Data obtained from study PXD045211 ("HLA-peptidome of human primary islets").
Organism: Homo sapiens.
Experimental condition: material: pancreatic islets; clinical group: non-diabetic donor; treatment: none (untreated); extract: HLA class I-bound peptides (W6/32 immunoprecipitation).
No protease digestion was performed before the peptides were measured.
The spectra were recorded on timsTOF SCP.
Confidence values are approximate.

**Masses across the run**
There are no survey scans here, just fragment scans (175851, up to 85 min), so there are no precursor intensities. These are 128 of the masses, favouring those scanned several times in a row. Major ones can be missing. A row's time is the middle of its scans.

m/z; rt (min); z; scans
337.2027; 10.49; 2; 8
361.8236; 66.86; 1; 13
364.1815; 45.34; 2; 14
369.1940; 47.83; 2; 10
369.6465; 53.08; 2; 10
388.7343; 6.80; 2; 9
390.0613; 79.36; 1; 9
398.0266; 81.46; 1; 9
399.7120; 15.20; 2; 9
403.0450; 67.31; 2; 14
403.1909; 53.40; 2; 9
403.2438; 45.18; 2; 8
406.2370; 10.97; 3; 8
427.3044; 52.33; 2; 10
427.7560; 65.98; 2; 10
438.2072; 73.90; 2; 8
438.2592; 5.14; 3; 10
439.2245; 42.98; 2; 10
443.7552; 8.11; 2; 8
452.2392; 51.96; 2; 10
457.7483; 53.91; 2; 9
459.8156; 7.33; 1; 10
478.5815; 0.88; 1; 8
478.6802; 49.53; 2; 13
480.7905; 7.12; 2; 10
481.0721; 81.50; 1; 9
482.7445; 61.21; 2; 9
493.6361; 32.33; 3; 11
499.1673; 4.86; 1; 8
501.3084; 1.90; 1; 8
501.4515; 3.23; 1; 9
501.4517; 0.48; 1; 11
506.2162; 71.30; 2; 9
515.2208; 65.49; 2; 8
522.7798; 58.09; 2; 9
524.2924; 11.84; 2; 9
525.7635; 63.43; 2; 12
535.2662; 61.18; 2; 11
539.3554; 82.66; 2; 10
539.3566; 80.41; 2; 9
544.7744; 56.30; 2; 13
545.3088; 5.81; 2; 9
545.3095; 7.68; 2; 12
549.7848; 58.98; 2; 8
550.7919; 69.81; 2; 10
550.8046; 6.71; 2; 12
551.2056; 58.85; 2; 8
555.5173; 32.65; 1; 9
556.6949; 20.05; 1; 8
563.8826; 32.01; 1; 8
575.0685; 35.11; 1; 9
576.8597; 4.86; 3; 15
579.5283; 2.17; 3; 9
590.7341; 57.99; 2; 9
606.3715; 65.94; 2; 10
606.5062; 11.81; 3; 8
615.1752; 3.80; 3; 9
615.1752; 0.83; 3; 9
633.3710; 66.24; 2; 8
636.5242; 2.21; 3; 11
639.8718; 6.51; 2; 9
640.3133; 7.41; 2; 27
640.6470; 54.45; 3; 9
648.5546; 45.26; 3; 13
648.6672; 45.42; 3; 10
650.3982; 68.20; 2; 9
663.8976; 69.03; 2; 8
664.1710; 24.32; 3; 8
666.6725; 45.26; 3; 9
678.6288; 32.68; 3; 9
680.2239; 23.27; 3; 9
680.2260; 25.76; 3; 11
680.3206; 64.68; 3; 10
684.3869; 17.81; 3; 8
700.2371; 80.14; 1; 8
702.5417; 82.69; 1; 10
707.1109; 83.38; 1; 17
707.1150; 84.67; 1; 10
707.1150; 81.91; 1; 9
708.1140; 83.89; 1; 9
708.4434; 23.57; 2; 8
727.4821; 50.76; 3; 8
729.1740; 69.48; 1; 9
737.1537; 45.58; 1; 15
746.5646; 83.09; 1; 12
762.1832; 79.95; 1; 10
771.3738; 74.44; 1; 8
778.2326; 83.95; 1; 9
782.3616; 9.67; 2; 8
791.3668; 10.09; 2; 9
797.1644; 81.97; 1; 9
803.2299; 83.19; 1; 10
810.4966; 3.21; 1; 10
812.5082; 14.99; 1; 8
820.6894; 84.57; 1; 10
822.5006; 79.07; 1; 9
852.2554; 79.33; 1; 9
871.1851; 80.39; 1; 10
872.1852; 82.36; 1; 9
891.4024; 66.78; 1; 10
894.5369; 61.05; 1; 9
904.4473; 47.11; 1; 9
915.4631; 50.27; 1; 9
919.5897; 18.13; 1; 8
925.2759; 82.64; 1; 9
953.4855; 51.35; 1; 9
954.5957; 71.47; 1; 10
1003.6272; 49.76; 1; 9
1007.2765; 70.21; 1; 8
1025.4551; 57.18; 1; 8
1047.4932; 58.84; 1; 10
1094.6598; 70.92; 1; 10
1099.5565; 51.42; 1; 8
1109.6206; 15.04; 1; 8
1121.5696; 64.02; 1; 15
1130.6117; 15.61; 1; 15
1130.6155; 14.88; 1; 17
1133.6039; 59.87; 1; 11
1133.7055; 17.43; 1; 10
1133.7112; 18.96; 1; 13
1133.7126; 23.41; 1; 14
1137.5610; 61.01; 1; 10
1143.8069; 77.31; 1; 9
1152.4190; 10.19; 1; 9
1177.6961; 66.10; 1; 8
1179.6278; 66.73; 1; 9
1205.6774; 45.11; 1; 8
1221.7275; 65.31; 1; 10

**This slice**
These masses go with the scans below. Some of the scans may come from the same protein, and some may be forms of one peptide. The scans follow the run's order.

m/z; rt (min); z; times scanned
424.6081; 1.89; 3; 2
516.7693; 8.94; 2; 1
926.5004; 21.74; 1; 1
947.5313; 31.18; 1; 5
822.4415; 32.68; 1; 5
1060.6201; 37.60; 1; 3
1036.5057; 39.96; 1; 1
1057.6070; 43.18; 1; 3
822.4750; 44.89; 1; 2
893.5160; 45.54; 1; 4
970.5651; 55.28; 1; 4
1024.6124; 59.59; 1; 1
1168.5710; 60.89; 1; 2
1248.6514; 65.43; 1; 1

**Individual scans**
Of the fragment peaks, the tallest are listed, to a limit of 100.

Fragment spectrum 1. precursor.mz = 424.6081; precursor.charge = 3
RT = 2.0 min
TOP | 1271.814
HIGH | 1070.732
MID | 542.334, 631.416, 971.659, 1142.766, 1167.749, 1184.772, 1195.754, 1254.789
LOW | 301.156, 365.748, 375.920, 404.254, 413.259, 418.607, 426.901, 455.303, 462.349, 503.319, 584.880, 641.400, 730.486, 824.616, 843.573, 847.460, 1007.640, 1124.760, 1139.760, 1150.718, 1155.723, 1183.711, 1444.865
Best match: SNVKIVKVKKE, 60%; alternatively NSVKIVKVKKE, 35%
From: ATP synthase F(1) complex subunit epsilon, mitochondrial (ATP5F1E, P56381), if the peptide is right
Annotation (best match): y3 = 404.254 | y4 = 503.319 | y5 = 631.416 | y6 = 730.486 | y6^2 = 365.748 | y7 = 843.573 | y8 = 971.659 | y9 = 1070.732 | y10 = 1184.772 | b3 = 301.156 | b5 = 542.334 | b6 = 641.400 | b10 = 1124.760 | y10-NH3 = 1167.749 | precursor-H2O^3 = 418.607 | precursor = 1271.814 | int. NVKI = 455.303

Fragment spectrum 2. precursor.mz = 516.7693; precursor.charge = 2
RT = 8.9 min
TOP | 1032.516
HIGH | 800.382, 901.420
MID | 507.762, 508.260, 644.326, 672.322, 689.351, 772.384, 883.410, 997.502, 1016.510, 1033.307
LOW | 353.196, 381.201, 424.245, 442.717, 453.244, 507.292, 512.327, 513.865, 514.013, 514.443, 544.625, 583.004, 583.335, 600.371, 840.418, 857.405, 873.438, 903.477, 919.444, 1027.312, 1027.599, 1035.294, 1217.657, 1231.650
Best match: RSHAGYQTI, 98%
From: Lysosome-associated membrane glycoprotein 1 (LAMP1, P11279)
Annotation: b3 = 381.201 | b6 = 672.322 | b7 = 800.382 | b8 = 901.420 | y7-NH3 = 772.384 | b8-H2O = 883.410 | b8-NH3^2 = 442.717 | a3 = 353.196 | a6 = 644.326 | a8 = 873.438 | precursor-H2O^2 = 507.762 | precursor-NH3^2 = 508.260 | precursor = 1032.516

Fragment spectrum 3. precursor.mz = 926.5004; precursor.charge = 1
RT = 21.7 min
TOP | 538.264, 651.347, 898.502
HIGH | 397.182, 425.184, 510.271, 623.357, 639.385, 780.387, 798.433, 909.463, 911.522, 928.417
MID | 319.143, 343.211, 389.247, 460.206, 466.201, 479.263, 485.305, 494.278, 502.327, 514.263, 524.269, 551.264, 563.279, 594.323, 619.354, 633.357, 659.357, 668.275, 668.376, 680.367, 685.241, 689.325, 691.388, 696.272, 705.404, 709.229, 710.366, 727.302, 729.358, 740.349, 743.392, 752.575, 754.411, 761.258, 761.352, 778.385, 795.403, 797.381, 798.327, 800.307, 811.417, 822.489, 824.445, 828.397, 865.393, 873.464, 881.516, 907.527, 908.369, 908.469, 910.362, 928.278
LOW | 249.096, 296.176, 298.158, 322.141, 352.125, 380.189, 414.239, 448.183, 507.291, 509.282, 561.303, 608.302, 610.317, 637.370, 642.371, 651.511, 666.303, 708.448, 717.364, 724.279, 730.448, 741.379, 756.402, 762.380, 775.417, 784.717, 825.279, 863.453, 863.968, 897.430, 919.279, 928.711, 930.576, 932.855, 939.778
Best match: TADHLIEK, 95%
From: Adenosine 5'-monophosphoramidase HINT3 (HINT3, Q9NQE9)
Annotation: y3 = 389.247 | y4 = 502.327 | y5 = 639.385 | y6 = 754.411 | b4 = 425.184 | b5 = 538.264 | b6 = 651.347 | b7 = 780.387 | y4-NH3 = 485.305 | b7-H2O = 762.380 | a4 = 397.182 | a5 = 510.271 | a6 = 623.357 | precursor-NH3 = 909.463 | int. DHLI = 479.263

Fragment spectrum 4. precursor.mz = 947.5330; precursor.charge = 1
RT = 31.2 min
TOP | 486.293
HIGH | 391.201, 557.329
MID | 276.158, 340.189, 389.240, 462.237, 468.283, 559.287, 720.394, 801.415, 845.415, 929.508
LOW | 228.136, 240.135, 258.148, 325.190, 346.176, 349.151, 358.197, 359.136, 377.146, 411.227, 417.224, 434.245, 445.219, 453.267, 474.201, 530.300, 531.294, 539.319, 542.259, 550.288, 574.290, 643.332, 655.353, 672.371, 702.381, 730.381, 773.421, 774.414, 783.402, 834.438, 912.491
Best match: LNYAPLEK, 99%
From: DNA-directed RNA polymerases I, II, and III subunit RPABC5 (POLR2L, P62875)
Annotation: y2 = 276.158 | y3 = 389.240 | y4 = 486.293 | y5 = 557.329 | y6 = 720.394 | y7 = 834.438 | b2 = 228.136 | b3 = 391.201 | b4 = 462.237 | b5 = 559.287 | b6 = 672.371 | b7 = 801.415 | y2-H2O = 258.148 | y4-H2O = 468.283 | y5-H2O = 539.319 | y6-H2O = 702.381 | b5-NH3 = 542.259 | b6-NH3 = 655.353 | b7-H2O = 783.402 | a4 = 434.245 | a5 = 531.294 | a7 = 773.421 | precursor-H2O = 929.508 | int. PLE = 340.189 | int. NYA = 349.151 | int. APLE = 411.227

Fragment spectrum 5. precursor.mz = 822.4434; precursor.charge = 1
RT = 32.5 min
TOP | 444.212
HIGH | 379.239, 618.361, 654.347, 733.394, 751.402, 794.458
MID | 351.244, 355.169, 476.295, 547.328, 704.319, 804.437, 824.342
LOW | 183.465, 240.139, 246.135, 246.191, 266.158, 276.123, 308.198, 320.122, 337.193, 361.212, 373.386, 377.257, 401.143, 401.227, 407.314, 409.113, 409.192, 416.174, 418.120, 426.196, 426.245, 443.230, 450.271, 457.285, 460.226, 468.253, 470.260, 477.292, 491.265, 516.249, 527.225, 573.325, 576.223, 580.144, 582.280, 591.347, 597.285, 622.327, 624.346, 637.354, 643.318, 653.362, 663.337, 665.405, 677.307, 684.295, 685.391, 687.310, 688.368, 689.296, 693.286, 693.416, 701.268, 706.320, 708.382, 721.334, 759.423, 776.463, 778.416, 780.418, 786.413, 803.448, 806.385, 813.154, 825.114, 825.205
Best match: APPLPAADA, 98%
From: BOS complex subunit NCLN (NCLN, Q969V3)
Annotation: y3 = 276.123 | y5 = 444.212 | y7 = 654.347 | y8 = 751.402 | b3 = 266.158 | b4 = 379.239 | b5 = 476.295 | b6 = 547.328 | b7 = 618.361 | b8 = 733.394 | y5-H2O = 426.196 | a4 = 351.244 | precursor-H2O = 804.437 | int. PAA = 240.139 | int. PPL = 308.198 | int. PAAD = 355.169 | int. PLPAA = 450.271 | b5+i = 477.292

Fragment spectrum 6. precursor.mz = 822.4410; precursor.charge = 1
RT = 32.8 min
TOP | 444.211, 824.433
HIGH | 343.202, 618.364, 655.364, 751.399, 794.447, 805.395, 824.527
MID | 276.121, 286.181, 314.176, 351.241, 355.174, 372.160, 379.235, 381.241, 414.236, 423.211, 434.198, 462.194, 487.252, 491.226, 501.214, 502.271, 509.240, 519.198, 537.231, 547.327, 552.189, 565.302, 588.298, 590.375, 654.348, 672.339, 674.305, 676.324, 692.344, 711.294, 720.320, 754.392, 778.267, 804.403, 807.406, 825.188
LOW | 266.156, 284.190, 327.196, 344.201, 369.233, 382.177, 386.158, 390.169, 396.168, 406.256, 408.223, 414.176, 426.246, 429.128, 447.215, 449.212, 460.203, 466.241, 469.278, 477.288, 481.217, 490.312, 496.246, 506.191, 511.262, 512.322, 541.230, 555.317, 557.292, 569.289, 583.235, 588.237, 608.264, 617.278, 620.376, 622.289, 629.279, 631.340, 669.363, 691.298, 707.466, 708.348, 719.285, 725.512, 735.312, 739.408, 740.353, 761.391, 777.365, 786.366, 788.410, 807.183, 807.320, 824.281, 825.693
The same precursor as scan 5 and at about the same time. Shared peaks include scan 5's b3, b4, b6, b7, y3, y5, y7 and y8.
Best match: APPLPAADA, 99%
From: BOS complex subunit NCLN (NCLN, Q969V3)
Annotation: y3 = 276.121 | y5 = 444.211 | y6 = 557.292 | y7 = 654.348 | y8 = 751.399 | b3 = 266.156 | b4 = 379.235 | b6 = 547.327 | b7 = 618.364 | a4 = 351.241 | a7 = 590.375 | int. PLPAAD = 565.302

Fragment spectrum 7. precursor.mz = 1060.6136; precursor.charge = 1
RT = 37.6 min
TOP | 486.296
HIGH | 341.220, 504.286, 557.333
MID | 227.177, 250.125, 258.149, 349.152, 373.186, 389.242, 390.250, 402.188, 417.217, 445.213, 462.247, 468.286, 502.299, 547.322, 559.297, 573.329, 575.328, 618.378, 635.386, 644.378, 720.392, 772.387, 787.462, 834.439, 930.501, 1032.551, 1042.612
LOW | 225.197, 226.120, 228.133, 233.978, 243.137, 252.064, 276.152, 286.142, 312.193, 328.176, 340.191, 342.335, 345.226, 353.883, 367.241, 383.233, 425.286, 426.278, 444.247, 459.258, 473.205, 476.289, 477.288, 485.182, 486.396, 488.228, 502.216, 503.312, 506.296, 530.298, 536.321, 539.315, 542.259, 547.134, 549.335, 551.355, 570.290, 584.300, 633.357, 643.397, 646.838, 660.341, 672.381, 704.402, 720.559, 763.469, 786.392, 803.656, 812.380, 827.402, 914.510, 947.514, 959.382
Against scan 4, this peptide measures about 113.08 Da heavier. Shared peaks include that scan's y2, y3, y4, y5, y6 and y7. Shifted by that mass: scan 4's b2 to 341.220 (b3 here), b3 to 504.286 (b4 here), b4 to 575.328 (b5 here), b5 to 672.381 (b6 here), b7 to 914.510 (b8 here).
Best match: LLNYAPLEK, 99%
From: DNA-directed RNA polymerases I, II, and III subunit RPABC5 (POLR2L, P62875)
Annotation: y2 = 276.152 | y3 = 389.242 | y4 = 486.296 | y5 = 557.333 | y6 = 720.392 | y7 = 834.439 | y8 = 947.514 | b2 = 227.177 | b3 = 341.220 | b4 = 504.286 | b5 = 575.328 | b6 = 672.381 | b8 = 914.510 | y2-H2O = 258.149 | y4-H2O = 468.286 | y5-H2O = 539.315 | y8-NH3 = 930.501 | a4 = 476.289 | a5 = 547.322 | a6 = 644.378 | precursor-H2O = 1042.612 | int. LN = 228.133 | int. LE = 243.137 | int. PLE = 340.191 | int. NYA = 349.152

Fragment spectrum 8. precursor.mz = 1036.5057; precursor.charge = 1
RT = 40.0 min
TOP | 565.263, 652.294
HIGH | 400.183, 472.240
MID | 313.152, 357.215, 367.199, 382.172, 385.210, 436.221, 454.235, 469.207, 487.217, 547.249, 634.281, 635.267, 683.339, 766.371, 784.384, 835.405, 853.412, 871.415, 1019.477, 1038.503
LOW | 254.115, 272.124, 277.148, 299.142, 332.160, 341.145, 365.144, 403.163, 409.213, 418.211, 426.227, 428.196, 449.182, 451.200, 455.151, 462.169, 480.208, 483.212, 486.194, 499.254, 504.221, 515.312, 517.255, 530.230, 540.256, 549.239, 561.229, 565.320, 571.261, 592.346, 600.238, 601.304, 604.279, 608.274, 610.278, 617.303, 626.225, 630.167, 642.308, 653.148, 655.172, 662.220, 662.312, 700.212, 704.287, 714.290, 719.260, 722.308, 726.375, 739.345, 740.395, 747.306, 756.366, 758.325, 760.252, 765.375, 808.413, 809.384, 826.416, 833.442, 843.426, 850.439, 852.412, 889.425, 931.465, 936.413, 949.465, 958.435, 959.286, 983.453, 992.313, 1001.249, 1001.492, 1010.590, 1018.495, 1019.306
Best match: SPSISPNTSF, 99%
From: 5'-3' exoribonuclease 2 (XRN2, Q9H0D6)
Annotation: y5 = 565.263 | y6 = 652.294 | y7 = 765.375 | y8 = 852.412 | y9 = 949.465 | b3 = 272.124 | b4 = 385.210 | b5 = 472.240 | b7 = 683.339 | b8 = 784.384 | b9 = 871.415 | y5-H2O = 547.249 | y6-H2O = 634.281 | y6-NH3 = 635.267 | b5-H2O = 454.235 | b8-H2O = 766.371 | b9-H2O = 853.412 | a4 = 357.215 | a9 = 843.426 | precursor-H2O = 1018.495 | precursor-NH3 = 1019.477 | int. PNT = 313.152 | int. SPNT = 400.183

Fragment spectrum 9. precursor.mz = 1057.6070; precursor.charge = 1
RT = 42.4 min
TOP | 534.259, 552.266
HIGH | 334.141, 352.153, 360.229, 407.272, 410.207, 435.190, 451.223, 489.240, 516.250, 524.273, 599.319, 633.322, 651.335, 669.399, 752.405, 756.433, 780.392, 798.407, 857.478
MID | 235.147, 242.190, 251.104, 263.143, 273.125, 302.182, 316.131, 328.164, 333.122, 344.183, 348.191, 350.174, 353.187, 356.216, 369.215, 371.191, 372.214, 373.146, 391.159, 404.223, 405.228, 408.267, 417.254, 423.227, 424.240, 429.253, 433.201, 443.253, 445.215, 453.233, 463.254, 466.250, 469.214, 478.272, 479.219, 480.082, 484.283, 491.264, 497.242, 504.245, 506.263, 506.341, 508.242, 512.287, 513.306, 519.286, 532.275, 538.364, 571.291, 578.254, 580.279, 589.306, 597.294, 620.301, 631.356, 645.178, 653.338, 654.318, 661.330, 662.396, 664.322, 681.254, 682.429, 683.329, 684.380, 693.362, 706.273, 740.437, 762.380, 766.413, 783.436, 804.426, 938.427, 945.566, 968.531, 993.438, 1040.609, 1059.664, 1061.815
Best match: TVTSYVFLK, 99%
From: ATP-binding cassette sub-family B member 6 (ABCB6, Q9NP58)
Annotation: y3 = 407.272 | y4 = 506.341 | y5 = 669.399 | y6 = 756.433 | y7 = 857.478 | b5 = 552.266 | b6 = 651.335 | b7 = 798.407 | y2-H2O = 242.190 | b4-H2O = 371.191 | b5-H2O = 534.259 | b6-H2O = 633.322 | b7-H2O = 780.392 | a5 = 524.273 | int. TSY-H2O = 334.141 | int. SYV = 350.174 | int. TSY = 352.153 | int. VFL = 360.229 | int. YVF = 410.207 | int. VTSY = 451.223 | int. SYVF = 497.242

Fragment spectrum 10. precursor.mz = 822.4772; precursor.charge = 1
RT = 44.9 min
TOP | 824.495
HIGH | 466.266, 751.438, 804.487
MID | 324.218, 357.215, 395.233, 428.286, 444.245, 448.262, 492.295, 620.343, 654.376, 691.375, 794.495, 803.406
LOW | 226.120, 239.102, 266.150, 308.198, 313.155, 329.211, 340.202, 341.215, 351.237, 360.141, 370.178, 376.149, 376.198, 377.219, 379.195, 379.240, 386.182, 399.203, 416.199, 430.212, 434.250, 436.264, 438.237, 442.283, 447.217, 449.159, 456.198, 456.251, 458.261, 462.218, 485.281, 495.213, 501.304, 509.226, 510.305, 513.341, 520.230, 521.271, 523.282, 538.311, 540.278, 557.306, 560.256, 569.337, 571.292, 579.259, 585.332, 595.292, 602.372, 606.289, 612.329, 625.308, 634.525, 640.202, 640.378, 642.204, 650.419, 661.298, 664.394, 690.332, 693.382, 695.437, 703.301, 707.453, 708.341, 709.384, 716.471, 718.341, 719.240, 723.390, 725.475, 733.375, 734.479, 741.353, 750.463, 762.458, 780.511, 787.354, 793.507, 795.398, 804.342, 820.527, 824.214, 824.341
Best match: APPLSPGAL, 95%
From: Tetratricopeptide repeat protein 31 (TTC31, Q49AM3)
Annotation: y4 = 357.215 | y5 = 444.245 | y7 = 654.376 | y8 = 751.438 | b3 = 266.150 | b4 = 379.240 | b5 = 466.266 | b7 = 620.343 | b8 = 691.375 | b5-H2O = 448.262 | a4 = 351.237 | int. PGA = 226.120 | int. PPL = 308.198 | int. SPGA = 313.155 | int. PPLS = 395.233 | int. PLSPGA = 523.282

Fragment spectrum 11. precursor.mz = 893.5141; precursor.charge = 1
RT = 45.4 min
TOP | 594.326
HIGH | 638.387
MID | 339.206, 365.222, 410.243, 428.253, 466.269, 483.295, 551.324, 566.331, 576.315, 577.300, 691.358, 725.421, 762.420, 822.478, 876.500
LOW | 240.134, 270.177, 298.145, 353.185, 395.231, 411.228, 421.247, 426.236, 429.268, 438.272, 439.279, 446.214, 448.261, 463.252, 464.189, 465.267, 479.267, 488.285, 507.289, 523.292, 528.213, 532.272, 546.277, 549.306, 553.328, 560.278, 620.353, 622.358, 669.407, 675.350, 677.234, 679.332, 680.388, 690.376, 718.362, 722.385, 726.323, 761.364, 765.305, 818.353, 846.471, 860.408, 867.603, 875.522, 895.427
Best match: APSPLQPAL, 99%
From: Splicing factor YJU2 (YJU2, Q9BW85)
Annotation: y4 = 428.253 | y6 = 638.387 | y7 = 725.421 | y8 = 822.478 | b4 = 353.185 | b5 = 466.269 | b6 = 594.326 | b8 = 762.420 | y4-H2O = 410.243 | y4-NH3 = 411.228 | b5-H2O = 448.261 | b6-H2O = 576.315 | b6-NH3 = 577.300 | a5 = 438.272 | a6 = 566.331 | precursor-NH3 = 876.500 | int. PLQ = 339.206 | int. PSPL = 395.231 | int. SPLQ = 426.236 | int. PLQPA = 507.289 | int. PSPLQ = 523.292 | int. PSPLQP = 620.353

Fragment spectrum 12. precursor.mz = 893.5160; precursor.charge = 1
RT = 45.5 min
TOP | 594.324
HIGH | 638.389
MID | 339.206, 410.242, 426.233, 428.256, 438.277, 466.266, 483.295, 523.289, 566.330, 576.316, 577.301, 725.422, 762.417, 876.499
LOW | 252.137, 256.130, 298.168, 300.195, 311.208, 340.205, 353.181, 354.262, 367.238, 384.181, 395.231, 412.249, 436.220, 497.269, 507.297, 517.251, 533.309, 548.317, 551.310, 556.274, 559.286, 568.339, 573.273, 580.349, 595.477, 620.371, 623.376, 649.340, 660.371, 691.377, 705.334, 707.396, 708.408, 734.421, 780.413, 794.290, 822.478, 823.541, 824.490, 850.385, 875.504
Same precursor as scan 11 and at about the same time. Recurring here: scan 11's b4, b5, b6, b8, y4, y6, y7 and y8.
Best match: APSPLQPAL, 99%
From: Splicing factor YJU2 (YJU2, Q9BW85)
Annotation: y3 = 300.195 | y4 = 428.256 | y6 = 638.389 | y7 = 725.422 | y8 = 822.478 | b3 = 256.130 | b4 = 353.181 | b5 = 466.266 | b6 = 594.324 | b7 = 691.377 | b8 = 762.417 | y4-H2O = 410.242 | y7-H2O = 707.396 | y7-NH3 = 708.408 | b6-H2O = 576.316 | b6-NH3 = 577.301 | a5 = 438.277 | a6 = 566.330 | a8 = 734.421 | precursor-H2O = 875.504 | precursor-NH3 = 876.499 | int. PLQ = 339.206 | int. PSPL = 395.231 | int. SPLQ = 426.233 | int. PLQPA = 507.297 | int. PSPLQ = 523.289 | int. PLQ+i = 340.205

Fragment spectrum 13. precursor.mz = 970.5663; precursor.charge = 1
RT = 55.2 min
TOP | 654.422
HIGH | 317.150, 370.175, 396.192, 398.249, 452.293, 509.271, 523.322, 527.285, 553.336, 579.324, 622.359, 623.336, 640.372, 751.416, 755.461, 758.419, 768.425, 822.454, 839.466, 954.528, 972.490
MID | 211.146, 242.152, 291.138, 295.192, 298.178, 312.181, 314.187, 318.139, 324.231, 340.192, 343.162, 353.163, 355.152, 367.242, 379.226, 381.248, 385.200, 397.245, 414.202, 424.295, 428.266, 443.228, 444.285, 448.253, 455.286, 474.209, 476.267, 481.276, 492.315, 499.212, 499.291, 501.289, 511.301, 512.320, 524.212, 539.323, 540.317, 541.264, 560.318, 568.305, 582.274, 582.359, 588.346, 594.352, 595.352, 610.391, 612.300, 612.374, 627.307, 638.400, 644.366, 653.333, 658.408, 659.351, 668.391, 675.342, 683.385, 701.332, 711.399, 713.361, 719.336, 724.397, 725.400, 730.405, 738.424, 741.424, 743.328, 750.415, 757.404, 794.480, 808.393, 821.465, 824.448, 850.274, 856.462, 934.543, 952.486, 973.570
Best match: SQTPILQAL, 99%
From: Integrator complex subunit 3 (INTS3, Q68E01)
Annotation: y4 = 444.285 | y6 = 654.422 | y7 = 755.461 | b3 = 317.150 | b4 = 414.202 | b5 = 527.285 | b6 = 640.372 | b7 = 768.425 | b8 = 839.466 | b4-H2O = 396.192 | b5-H2O = 509.271 | b6-H2O = 622.359 | b6-NH3 = 623.336 | b7-H2O = 750.415 | b7-NH3 = 751.416 | b8-H2O = 821.465 | b8-NH3 = 822.454 | a5 = 499.291 | a6 = 612.374 | int. PI = 211.146 | int. LQ = 242.152 | int. PIL = 324.231 | int. PILQ = 452.293 | int. PILQA = 523.322

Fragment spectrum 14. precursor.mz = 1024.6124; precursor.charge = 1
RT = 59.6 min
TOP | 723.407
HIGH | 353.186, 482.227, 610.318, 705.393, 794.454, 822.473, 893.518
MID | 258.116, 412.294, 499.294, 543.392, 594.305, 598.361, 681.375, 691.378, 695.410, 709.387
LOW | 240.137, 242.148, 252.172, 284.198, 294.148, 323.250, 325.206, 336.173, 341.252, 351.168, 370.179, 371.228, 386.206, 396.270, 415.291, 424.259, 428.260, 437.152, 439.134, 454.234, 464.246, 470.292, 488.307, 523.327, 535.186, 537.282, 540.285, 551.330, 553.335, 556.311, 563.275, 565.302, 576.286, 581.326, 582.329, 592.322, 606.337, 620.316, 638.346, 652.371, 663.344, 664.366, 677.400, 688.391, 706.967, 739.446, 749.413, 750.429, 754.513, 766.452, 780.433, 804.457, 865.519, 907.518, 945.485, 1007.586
Best match: (pyro)-QLQEKLVAL, 99%
From: Pleckstrin homology-like domain family B member 1 (PHLDB1, Q86UU1)
Annotation: y4 = 415.291 | y5 = 543.392 | b3 = 353.186 | b4 = 482.227 | b5 = 610.318 | b6 = 723.407 | b7 = 822.473 | b8 = 893.518 | y3-H2O = 284.198 | b5-H2O = 592.322 | b6-H2O = 705.393 | b7-H2O = 804.457 | a4 = 454.234 | a5 = 582.329 | a6 = 695.410 | a8 = 865.519 | precursor-NH3 = 1007.586 | int. LQ = 242.148 | int. KLV = 341.252 | int. EKL = 371.228 | int. QEK = 386.206 | int. KLVA = 412.294 | int. EKLV = 470.292 | int. LQEK = 499.294

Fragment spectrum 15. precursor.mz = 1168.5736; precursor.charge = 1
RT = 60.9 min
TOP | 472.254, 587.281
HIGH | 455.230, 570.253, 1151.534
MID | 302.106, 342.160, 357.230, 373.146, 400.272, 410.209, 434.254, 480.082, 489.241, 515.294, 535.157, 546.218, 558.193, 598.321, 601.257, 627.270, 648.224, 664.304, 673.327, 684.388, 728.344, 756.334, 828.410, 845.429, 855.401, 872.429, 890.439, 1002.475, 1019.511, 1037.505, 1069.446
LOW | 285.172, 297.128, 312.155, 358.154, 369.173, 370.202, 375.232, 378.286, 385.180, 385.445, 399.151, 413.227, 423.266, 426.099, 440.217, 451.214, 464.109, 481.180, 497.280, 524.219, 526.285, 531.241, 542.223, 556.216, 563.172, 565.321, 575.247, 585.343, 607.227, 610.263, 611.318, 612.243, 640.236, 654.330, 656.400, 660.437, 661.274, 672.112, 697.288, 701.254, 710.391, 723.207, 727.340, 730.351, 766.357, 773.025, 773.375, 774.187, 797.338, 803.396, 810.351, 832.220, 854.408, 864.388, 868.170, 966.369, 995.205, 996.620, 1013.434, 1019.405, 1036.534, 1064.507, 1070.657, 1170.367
Best match: RSIDDWVFM, 90%
From: 5'-3' exoribonuclease 2 (XRN2, Q9H0D6)
Annotation: y2 = 297.128 | y5 = 697.288 | b3 = 357.230 | b4 = 472.254 | b5 = 587.281 | b6 = 773.375 | b7 = 872.429 | b8 = 1019.511 | b4-NH3 = 455.230 | b5-NH3 = 570.253 | b6-NH3 = 756.334 | b7-H2O = 854.408 | b7-NH3 = 855.401 | b8-NH3 = 1002.475 | precursor-NH3 = 1151.534

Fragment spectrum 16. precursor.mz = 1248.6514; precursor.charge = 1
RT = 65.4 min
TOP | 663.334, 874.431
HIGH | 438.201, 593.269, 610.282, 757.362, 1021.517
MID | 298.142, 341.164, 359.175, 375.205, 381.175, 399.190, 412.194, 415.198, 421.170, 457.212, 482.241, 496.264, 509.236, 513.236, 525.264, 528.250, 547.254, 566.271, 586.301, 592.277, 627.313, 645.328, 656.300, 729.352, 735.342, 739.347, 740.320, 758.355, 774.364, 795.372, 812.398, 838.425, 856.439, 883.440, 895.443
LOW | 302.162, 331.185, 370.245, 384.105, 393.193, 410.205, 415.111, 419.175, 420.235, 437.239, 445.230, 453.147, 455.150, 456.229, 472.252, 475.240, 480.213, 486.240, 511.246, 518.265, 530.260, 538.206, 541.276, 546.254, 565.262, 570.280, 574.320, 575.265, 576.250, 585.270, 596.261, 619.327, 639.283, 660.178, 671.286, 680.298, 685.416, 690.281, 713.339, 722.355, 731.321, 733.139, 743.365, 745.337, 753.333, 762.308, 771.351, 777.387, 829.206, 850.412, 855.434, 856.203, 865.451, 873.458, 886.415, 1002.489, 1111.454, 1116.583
Best match: NIFPNPEATFV, 99%
From: FACT complex subunit SPT16 (SUPT16H, Q9Y5B9)
Annotation: y4 = 437.239 | y5 = 566.271 | y6 = 663.334 | y7 = 777.387 | y8 = 874.431 | y9 = 1021.517 | b3 = 375.205 | b4 = 472.252 | b5 = 586.301 | b7 = 812.398 | b8 = 883.440 | y6-H2O = 645.328 | y8-H2O = 856.439 | y10-H2O = 1116.583 | b7-NH3 = 795.372 | b8-H2O = 865.451 | a8 = 855.434 | int. PEA = 298.142 | int. FPN = 359.175 | int. PEAT = 399.190 | int. PNPE = 438.201 | int. FPNP = 456.229 | int. PNPEA = 509.236 | int. PEATF = 546.254 | int. PNPEAT = 610.282

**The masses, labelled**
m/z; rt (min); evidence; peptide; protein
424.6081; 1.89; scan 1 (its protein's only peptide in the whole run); SNVKIVKVKKE (uncertain); ATP5F1E, if the peptide is right (rests on one peptide)
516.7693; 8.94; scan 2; RSHAGYQTI; LAMP1
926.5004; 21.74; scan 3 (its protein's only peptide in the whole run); TADHLIEK; HINT3 (rests on one peptide)
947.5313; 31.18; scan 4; LNYAPLEK; POLR2L
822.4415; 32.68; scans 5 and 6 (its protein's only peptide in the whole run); APPLPAADA; NCLN (rests on one peptide)
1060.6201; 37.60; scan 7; LLNYAPLEK; POLR2L
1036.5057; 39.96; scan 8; SPSISPNTSF; XRN2
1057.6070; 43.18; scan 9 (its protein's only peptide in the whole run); TVTSYVFLK; ABCB6 (rests on one peptide)
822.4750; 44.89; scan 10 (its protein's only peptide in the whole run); APPLSPGAL; TTC31 (rests on one peptide)
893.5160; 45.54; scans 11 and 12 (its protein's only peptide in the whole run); APSPLQPAL; YJU2 (rests on one peptide)
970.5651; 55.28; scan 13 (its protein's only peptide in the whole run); SQTPILQAL; INTS3 (rests on one peptide)
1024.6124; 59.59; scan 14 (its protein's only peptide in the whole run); (pyro)-QLQEKLVAL; PHLDB1 (rests on one peptide)
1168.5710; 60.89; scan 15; RSIDDWVFM; XRN2
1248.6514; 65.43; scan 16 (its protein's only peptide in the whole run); NIFPNPEATFV; SUPT16H (rests on one peptide)

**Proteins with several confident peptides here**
- Scans 4 and 7: 2 peptides of DNA-directed RNA polymerases I, II, and III subunit RPABC5 (POLR2L, P62875). These scans cover residues 59-67 of its 67 residues.
- Scans 8 and 15: 2 peptides of 5'-3' exoribonuclease 2 (XRN2, Q9H0D6). These scans cover residues 330-338 and 471-480 of its 950 residues.